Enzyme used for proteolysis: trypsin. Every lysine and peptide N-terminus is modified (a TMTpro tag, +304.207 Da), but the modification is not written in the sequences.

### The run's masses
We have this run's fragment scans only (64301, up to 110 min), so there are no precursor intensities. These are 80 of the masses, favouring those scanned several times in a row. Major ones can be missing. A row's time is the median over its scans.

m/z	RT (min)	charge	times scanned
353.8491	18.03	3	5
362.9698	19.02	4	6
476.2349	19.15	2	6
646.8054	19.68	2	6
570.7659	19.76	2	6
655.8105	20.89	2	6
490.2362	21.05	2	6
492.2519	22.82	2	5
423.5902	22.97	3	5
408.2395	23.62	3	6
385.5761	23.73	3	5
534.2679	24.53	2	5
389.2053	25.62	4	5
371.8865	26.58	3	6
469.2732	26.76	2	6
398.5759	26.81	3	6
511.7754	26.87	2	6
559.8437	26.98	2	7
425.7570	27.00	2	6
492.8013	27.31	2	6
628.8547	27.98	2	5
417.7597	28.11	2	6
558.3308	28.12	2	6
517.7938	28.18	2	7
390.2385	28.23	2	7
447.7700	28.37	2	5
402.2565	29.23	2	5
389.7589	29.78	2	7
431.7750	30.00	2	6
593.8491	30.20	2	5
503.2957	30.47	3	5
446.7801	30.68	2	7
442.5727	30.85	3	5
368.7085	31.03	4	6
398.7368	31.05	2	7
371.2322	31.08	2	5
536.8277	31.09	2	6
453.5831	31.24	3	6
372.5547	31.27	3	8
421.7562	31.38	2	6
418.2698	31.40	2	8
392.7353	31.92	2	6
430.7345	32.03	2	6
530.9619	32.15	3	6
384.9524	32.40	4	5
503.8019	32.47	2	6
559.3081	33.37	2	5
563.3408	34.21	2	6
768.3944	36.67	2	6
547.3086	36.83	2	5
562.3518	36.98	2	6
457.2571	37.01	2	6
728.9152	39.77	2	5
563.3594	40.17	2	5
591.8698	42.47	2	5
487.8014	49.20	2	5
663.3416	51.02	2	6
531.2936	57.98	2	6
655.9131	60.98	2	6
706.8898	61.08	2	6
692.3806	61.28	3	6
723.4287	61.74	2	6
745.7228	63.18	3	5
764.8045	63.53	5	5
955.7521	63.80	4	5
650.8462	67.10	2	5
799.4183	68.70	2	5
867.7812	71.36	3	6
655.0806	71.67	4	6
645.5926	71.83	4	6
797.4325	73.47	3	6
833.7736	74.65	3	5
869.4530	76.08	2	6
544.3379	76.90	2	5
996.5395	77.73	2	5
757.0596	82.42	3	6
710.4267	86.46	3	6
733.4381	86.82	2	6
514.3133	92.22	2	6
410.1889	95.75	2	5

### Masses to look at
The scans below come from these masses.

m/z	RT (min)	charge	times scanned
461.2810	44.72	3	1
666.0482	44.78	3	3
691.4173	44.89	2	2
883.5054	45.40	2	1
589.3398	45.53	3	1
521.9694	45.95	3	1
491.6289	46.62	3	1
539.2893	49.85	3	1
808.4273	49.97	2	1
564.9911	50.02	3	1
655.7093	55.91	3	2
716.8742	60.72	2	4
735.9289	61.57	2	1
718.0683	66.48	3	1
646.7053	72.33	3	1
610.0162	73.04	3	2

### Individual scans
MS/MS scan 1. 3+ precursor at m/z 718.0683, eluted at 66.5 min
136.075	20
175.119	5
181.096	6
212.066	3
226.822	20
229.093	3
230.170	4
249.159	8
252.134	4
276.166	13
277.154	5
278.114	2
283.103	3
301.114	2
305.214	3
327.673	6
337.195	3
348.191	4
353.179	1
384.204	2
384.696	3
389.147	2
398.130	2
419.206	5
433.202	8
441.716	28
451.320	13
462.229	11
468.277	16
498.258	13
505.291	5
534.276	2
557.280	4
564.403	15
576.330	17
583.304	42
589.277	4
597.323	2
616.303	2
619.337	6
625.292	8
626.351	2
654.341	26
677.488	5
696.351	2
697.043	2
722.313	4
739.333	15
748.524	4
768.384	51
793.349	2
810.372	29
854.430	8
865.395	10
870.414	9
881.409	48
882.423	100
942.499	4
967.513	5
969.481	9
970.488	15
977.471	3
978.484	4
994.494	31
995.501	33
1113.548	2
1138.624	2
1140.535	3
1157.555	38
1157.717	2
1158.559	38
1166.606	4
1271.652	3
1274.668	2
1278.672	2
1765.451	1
Identified fragments: 305.214 whole tag; 451.320 y1; 505.291 b2; 564.403 y2; 576.330 b3; 677.488 y3; 748.524 y4; 1113.548 b9-64
Best hit: AEAPM[Oxidation]GQDGVQAILK (confidence 0.90)
Likely interfering peptide: YDANNIYLAANYGETR (3+, m/z 718.03): 175.119 y1; 276.166 y2; 462.229 y4; 583.304 b2; 625.292 y5; 654.341 b3; 739.333 y6; 768.384 b4; 810.372 y7; 881.409 y8; 882.423 b5; 994.494 y9; 1157.555 y10; 1271.652 b8

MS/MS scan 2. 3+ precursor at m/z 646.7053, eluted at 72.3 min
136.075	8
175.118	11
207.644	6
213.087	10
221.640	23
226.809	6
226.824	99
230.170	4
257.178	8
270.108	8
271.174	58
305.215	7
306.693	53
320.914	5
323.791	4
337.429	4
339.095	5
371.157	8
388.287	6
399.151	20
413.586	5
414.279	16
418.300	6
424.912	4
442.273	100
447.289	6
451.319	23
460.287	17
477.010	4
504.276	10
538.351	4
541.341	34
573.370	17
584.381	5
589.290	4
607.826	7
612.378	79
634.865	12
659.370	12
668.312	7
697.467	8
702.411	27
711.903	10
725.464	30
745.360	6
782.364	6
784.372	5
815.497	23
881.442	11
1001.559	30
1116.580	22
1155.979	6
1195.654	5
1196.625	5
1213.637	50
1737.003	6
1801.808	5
Identified fragments: 175.118 y1; 213.087 internal PD; 221.640 b1(2+); 270.108 internal PDG; 271.174 b2(2+); 305.215 whole tag; 306.693 b3(2+); 399.151 internal PDGE; 414.279 a1; 442.273 b1; 460.287 y4; 541.341 b2; 573.370 y5; 584.381 a3; 612.378 b3; 697.467 a4; 702.411 y6; 725.464 b4; 815.497 y7; 1001.559 y9; 1116.580 y10; 1196.625 y11-17; 1213.637 y11
Best hit: HVAIPDGELEITAIR (confidence 0.99)

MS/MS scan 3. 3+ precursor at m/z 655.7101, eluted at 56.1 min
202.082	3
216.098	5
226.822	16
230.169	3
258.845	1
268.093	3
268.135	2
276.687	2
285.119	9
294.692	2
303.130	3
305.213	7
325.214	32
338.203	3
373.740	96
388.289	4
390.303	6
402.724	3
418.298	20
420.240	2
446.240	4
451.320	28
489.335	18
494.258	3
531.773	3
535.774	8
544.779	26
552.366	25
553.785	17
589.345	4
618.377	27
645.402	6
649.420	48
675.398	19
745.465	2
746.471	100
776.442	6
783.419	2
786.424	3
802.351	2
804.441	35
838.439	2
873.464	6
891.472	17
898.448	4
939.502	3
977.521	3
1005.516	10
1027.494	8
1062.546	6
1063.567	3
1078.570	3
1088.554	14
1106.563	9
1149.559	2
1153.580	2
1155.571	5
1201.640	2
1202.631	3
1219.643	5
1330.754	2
Identified fragments: 202.082 internal SN; 216.098 internal NT; 276.687 y2(2+); 285.119 internal SNT-18; 303.130 internal SNT; 305.213 whole tag; 325.214 y3(2+); 373.740 y4(2+); 390.303 a1; 418.298 b1; 451.320 y1; 489.335 b2; 552.366 y2; 618.377 b3; 649.420 y3; 675.398 b4; 746.471 y4; 776.442 a5; 786.424 b5-18; 804.441 b5; 873.464 b6-18; 891.472 b6; 977.521 a7; 1005.516 b7; 1078.570 a8; 1088.554 b8-18; 1106.563 b8; 1201.640 b9-18; 1202.631 b9-17; 1219.643 b9
Best hit: IAEGESNTLPPTK (confidence 0.99)

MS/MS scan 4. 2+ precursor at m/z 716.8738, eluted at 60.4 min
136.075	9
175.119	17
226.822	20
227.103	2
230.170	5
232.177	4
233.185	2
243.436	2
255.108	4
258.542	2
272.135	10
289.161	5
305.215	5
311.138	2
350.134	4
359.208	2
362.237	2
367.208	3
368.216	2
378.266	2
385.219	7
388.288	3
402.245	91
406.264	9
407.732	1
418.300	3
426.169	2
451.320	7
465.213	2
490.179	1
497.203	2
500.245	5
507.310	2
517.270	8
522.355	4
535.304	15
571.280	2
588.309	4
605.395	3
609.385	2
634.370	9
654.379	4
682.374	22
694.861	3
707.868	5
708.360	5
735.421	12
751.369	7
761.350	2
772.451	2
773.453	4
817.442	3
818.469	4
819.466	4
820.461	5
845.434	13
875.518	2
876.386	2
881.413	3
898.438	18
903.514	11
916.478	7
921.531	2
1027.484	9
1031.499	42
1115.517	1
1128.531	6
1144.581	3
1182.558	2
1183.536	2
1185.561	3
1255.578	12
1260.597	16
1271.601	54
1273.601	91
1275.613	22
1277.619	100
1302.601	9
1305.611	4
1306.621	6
Identified fragments: 136.075 Y immonium; 175.119 y1; 272.135 y2-17; 289.161 y2; 305.215 whole tag; 311.138 internal FY; 350.134 internal YAD; 378.266 a1; 385.219 y3-17; 402.245 y3; 406.264 b1; 497.203 internal FYAD; 500.245 y4-17; 507.310 a2; 517.270 y4; 535.304 b2; 571.280 y5-17; 588.309 y5; 654.379 a3; 682.374 b3; 707.868 precursor-18(2+); 708.360 precursor-17(2+); 751.369 y6; 817.442 a4; 845.434 b4; 881.413 y7-17; 898.438 y7; 916.478 b5; 1027.484 y8; 1031.499 b6; 1144.581 b7
Best hit: TEFYADLNR (confidence 0.99)

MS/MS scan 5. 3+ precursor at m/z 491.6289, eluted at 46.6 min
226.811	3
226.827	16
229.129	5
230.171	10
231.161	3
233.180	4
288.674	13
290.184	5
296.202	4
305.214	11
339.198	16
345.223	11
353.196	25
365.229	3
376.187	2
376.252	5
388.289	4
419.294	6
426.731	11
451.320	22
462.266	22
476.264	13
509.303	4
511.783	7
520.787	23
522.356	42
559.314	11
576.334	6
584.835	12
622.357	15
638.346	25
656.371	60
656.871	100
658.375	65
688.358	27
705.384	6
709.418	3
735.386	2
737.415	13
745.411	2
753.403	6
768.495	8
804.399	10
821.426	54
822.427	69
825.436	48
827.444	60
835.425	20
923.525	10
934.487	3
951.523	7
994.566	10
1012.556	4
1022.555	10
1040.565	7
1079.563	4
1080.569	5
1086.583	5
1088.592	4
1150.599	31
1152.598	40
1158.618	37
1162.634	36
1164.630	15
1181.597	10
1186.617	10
Identified fragments: 231.161 b1(2+); 288.674 b2(2+); 305.214 whole tag; 353.196 b3(2+); 376.187 internal EFV; 426.731 b4(2+); 451.320 y1; 476.264 b5(2+); 511.783 b6(2+); 522.356 y2; 559.314 b2-17; 688.358 b3-17; 705.384 b3; 768.495 y4; 835.425 b4-17; 923.525 a5; 934.487 b5-17; 951.523 b5; 994.566 a6; 1012.556 y6; 1022.555 b6
Best hit: RDEFVAK (confidence 0.99)

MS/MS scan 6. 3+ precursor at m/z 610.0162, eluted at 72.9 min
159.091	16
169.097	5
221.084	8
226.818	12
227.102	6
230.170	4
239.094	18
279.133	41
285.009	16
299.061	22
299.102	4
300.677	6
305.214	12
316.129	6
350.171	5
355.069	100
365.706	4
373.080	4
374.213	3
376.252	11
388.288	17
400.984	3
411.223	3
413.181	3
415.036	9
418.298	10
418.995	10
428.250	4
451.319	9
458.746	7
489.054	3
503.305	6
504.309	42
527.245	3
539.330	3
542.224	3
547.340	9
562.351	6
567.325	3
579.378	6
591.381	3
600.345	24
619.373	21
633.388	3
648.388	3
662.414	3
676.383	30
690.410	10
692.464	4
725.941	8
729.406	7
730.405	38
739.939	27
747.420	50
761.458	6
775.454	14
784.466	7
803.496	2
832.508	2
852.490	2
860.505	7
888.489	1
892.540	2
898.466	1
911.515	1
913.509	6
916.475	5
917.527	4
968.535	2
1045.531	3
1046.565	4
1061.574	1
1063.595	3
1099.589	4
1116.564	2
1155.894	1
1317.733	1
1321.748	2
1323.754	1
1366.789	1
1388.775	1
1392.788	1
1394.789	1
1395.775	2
Identified fragments: 279.133 y2; 305.214 whole tag; 350.171 y3; 418.298 b1; 547.340 b2; 619.373 internal GEK; 633.388 internal EKA; 648.388 a3; 676.383 b3; 690.410 internal GEKA; 729.406 b4-18; 739.939 b8(2+); 747.420 b4; 775.454 b9(2+); 832.508 a5; 860.505 b5; 911.515 y5; 917.527 b6; 968.535 y6; 1046.565 b7
Best hit: IEEALGEKAPY (confidence 0.99)

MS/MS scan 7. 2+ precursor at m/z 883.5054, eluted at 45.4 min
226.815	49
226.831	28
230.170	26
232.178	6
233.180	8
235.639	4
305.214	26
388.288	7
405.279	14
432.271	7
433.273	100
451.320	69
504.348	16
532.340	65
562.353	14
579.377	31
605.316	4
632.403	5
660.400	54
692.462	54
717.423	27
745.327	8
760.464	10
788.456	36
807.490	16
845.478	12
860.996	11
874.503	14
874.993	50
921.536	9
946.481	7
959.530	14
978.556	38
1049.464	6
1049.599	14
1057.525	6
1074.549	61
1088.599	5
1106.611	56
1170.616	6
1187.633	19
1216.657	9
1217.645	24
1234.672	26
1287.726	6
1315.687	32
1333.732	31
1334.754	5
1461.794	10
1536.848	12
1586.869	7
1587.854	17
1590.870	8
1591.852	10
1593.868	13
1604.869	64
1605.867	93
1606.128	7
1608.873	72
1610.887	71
Identified fragments: 305.214 whole tag; 405.279 a1; 433.273 b1; 451.320 y1; 504.348 a2; 532.340 b2; 562.353 y2-17; 579.377 y2; 632.403 a3; 660.400 b3; 692.462 y3; 717.423 b4; 760.464 a5; 788.456 b5; 807.490 y4; 845.478 b6; 874.503 precursor-18(2+); 874.993 precursor-17(2+); 921.536 y5; 959.530 b7; 978.556 y6; 1049.599 y7; 1057.525 b8-17; 1074.549 b8; 1088.599 y8-18; 1106.611 y8; 1170.616 b9-17; 1187.633 b9; 1216.657 y9-18; 1217.645 y9-17; 1234.672 y9; 1315.687 b10; 1333.732 y10
Best hit: QVQGAGNDLQK (confidence 0.99)

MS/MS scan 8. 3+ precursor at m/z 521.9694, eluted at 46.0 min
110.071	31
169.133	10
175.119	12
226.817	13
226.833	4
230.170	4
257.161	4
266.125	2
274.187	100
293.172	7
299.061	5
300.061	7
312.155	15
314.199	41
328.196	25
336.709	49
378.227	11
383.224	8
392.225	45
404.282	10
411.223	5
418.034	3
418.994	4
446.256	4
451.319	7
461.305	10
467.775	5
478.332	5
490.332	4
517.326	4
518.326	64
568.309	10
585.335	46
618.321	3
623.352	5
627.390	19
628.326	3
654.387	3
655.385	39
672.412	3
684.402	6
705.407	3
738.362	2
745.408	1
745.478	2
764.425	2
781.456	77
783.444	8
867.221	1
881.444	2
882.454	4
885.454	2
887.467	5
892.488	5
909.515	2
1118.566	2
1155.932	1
Identified fragments: 110.071 H immonium; 175.119 y1; 257.161 y2-17; 266.125 internal HQ; 274.187 y2; 293.172 y5(2+); 312.155 internal PVD; 328.196 b4(2+); 383.224 b5-18(2+); 392.225 b5(2+); 404.282 b1; 411.223 internal VPVD; 446.256 y8-18(2+); 461.305 b2; 490.332 a3; 518.326 b3; 568.309 y5-17; 585.335 y5; 627.390 a4; 655.385 b4; 684.402 y6; 764.425 y7-17; 781.456 y7; 783.444 b5; 892.488 y8-17; 909.515 y8
Best hit: VGGHQPVPVDVR (confidence 0.99)

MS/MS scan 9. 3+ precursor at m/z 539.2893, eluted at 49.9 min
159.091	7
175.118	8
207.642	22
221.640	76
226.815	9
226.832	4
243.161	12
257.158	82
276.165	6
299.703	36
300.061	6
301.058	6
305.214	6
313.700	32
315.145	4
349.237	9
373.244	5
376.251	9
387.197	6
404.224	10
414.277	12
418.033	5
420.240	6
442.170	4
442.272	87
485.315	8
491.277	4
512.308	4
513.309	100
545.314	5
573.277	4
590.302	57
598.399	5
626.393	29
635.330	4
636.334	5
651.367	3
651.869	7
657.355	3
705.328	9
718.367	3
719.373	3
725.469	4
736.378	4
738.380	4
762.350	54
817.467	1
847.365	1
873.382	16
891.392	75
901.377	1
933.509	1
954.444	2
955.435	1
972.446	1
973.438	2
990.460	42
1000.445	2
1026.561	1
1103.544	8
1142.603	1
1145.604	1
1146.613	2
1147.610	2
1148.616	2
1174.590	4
Identified fragments: 159.091 W immonium; 175.118 y1; 221.640 b1(2+); 257.158 b2(2+); 276.165 y2; 305.214 whole tag; 313.700 b3(2+); 315.145 internal WQ; 387.197 y3-17; 404.224 y3; 414.277 a1; 442.272 b1; 485.315 a2; 513.309 b2; 573.277 y4-17; 590.302 y4; 598.399 a3; 626.393 b3; 705.328 y5; 762.350 y6; 873.382 y7-18; 891.392 y7; 972.446 y8-18; 973.438 y8-17; 990.460 y8; 1026.561 b7; 1103.544 y9; 1174.590 y10
Best hit: HALVEGDWQTR (confidence 0.99)

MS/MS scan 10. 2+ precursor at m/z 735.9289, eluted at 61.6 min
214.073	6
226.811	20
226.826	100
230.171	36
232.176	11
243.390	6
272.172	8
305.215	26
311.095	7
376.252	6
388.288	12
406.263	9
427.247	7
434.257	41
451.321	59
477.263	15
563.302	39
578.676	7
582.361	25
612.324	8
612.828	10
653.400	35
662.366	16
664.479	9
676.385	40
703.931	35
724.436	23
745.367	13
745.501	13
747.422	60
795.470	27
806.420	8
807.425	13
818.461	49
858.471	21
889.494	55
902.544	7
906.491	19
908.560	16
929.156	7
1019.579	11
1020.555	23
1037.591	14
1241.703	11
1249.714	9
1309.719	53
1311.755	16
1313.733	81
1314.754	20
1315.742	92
Identified fragments: 305.215 whole tag; 406.263 a1; 434.257 b1; 451.321 y1; 563.302 b2; 582.361 y2; 653.400 y3; 676.385 b3; 724.436 y4; 747.422 b4; 795.470 y5; 818.461 b5; 889.494 b6; 908.560 y6; 1019.579 y7-18; 1037.591 y7
Best hit: EELAAAMK (confidence 0.85); EEIAAAMK (confidence 0.10)

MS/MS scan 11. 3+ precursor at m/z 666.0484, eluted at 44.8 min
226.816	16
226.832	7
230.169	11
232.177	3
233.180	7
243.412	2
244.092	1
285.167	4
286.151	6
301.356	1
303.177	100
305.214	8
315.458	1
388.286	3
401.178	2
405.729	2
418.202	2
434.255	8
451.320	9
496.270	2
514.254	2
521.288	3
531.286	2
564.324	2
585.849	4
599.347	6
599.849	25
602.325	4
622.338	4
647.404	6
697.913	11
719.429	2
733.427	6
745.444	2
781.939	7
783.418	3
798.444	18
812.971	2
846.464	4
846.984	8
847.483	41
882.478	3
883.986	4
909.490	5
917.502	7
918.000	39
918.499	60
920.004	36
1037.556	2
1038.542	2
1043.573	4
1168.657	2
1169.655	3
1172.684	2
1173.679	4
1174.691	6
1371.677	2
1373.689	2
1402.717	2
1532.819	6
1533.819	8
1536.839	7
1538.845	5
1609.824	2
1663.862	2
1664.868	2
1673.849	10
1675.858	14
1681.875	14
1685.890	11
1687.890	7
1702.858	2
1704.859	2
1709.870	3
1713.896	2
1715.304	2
Identified fragments: 285.167 y2-18; 286.151 y2-17; 303.177 y2; 305.214 whole tag; 401.178 y3-17; 418.202 y3; 434.255 b1; 521.288 b2; 531.286 y4; 599.849 b6(2+); 602.325 y5; 622.338 b3; 697.913 b8(2+); 733.427 b9(2+); 781.939 y12(2+); 798.444 y7; 847.483 b11(2+)
Best hit: ESTGSKPVALDQR (confidence 0.99)

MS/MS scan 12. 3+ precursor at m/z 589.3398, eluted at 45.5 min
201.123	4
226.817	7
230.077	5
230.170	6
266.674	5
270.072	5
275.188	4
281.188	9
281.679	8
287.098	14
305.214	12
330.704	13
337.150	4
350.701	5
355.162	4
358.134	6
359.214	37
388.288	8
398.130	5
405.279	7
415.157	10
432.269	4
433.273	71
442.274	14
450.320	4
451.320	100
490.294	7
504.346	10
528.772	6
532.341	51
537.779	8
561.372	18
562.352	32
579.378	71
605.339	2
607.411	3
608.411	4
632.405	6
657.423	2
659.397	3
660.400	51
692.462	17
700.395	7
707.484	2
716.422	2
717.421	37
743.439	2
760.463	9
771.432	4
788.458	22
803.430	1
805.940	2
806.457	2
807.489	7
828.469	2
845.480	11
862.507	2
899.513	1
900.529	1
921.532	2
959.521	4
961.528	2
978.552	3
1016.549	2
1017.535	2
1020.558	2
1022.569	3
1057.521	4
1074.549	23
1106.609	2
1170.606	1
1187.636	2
Same neutral mass as scan 7, in a different charge state and at about the same time. The peaks in common include scan 7's b9, y1, y2, y3, y4, y5, y6 and y8.
Identified fragments: 230.077 internal ND; 281.679 y2-17(2+); 287.098 internal GND; 305.214 whole tag; 358.134 internal AGND; 405.279 a1; 433.273 b1; 451.320 y1; 504.346 a2; 532.341 b2; 561.372 y2-18; 562.352 y2-17; 579.378 y2; 632.405 a3; 660.400 b3; 692.462 y3; 700.395 b4-17; 717.421 b4; 760.463 a5; 771.432 b5-17; 788.458 b5; 807.489 y4; 845.480 b6; 921.532 y5; 959.521 b7; 961.528 y6-17; 978.552 y6; 1057.521 b8-17; 1074.549 b8; 1106.609 y8; 1170.606 b9-17; 1187.636 b9
Best hit: QVQGAGNDLQK (confidence 0.99)

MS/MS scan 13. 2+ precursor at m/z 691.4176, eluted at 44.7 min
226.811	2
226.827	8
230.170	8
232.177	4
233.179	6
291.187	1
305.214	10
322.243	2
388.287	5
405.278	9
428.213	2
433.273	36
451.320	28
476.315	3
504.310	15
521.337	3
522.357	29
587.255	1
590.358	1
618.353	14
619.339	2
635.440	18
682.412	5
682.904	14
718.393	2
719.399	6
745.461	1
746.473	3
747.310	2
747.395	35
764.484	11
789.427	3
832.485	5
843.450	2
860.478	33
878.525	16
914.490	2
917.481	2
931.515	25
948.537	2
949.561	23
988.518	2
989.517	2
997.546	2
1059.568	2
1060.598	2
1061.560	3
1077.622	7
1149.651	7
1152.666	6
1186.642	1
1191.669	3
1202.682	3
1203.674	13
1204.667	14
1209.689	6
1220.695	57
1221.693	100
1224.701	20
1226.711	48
Identified fragments: 305.214 whole tag; 405.278 a1; 428.213 internal ANEL; 433.273 b1; 451.320 y1; 476.315 a2; 504.310 b2; 522.357 y2; 590.358 a3; 618.353 b3; 635.440 y3; 682.412 precursor-18(2+); 682.904 precursor-17(2+); 719.399 a4; 746.473 y4-18; 747.395 b4; 764.484 y4; 832.485 a5; 843.450 b5-17; 860.478 b5; 878.525 y5; 914.490 b6-17; 931.515 b6; 949.561 y6
Best hit: QANELAK (confidence 0.99)

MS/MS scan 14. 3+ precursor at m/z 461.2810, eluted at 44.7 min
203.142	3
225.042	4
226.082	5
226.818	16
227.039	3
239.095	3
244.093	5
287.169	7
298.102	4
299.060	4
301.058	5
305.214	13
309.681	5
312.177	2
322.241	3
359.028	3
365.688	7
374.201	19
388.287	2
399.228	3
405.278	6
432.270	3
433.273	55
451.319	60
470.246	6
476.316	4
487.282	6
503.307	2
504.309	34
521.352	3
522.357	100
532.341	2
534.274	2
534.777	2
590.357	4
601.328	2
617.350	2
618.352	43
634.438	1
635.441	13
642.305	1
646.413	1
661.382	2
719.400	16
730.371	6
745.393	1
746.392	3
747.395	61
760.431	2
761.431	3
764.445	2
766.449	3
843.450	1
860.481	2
The same neutral mass as scan 13, in a different charge state and at about the same time. Recurring here: that scan's b1, b2, b3, b4, b5, y1, y2 and y3.
Identified fragments: 226.082 internal NE-18; 244.093 internal NE; 305.214 whole tag; 405.278 a1; 433.273 b1; 451.319 y1; 476.316 a2; 487.282 b2-17; 504.309 b2; 522.357 y2; 590.357 a3; 601.328 b3-17; 618.352 b3; 635.441 y3; 719.400 a4; 730.371 b4-17; 747.395 b4; 843.450 b5-17; 860.481 b5
Best hit: QANELAK (confidence 0.99)

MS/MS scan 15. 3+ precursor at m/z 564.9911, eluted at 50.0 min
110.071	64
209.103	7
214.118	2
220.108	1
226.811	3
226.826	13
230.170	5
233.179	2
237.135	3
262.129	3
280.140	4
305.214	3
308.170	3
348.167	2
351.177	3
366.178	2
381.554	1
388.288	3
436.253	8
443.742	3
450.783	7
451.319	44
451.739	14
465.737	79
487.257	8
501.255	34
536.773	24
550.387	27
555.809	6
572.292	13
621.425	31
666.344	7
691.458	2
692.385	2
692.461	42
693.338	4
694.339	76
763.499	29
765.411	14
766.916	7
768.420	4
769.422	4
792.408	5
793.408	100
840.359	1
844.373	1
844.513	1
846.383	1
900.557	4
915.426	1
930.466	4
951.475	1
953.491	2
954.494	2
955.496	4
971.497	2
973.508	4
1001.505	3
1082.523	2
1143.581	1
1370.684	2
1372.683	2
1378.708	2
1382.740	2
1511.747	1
Identified fragments: 110.071 H immonium; 209.103 internal HA; 214.118 internal AAA; 237.135 internal VH; 280.140 internal HAA; 305.214 whole tag; 308.170 internal VHA; 348.167 internal EVH-18; 351.177 internal HAAA; 366.178 internal EVH; 436.253 b1; 450.783 y6(2+); 451.319 y1; 465.737 b5(2+); 501.255 b6(2+); 536.773 b7(2+); 550.387 y2; 572.292 b8(2+); 621.425 y3; 666.344 a3; 692.461 y4; 694.339 b3; 763.499 y5; 765.411 a4; 793.408 b4; 900.557 y6; 930.466 b5; 973.508 a6; 1001.505 b6; 1143.581 b8
Best hit: MEEVHAAAVK (confidence 0.99)

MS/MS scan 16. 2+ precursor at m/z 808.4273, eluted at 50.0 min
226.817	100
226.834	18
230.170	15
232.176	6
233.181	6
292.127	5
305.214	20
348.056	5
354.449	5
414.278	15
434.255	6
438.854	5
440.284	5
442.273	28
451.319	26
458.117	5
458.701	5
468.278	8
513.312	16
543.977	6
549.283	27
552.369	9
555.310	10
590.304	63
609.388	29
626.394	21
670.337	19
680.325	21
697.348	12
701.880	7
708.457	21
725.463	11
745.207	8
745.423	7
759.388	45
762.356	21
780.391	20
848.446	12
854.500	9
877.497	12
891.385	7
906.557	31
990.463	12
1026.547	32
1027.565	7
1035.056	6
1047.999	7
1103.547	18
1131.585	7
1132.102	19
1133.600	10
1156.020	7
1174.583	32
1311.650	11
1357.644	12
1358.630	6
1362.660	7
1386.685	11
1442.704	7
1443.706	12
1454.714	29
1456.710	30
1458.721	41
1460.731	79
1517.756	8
Same neutral mass as scan 9, in a different charge state and at about the same time. Recurring here: that scan's b2, b3, b7, y4, y6, y8, y9 and y10.
Identified fragments: 305.214 whole tag; 414.278 a1; 442.273 b1; 513.312 b2; 590.304 y4; 626.394 b3; 725.463 b4; 762.356 y6; 854.500 b5; 990.463 y8; 1026.547 b7; 1103.547 y9; 1174.583 y10
Best hit: HALVEGDWQTR (confidence 0.99)

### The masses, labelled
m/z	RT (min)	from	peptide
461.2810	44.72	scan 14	QANELAK
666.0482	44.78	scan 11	ESTGSKPVALDQR
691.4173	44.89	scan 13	QANELAK
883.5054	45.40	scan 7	QVQGAGNDLQK
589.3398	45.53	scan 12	QVQGAGNDLQK
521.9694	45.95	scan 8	VGGHQPVPVDVR
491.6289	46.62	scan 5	RDEFVAK
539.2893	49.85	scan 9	HALVEGDWQTR
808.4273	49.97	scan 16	HALVEGDWQTR
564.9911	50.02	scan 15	MEEVHAAAVK
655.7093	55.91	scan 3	IAEGESNTLPPTK
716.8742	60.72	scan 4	TEFYADLNR
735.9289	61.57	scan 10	EELAAAMK
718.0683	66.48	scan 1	AEAPM[Oxidation]GQDGVQAILK
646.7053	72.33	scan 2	HVAIPDGELEITAIR
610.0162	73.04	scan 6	IEEALGEKAPY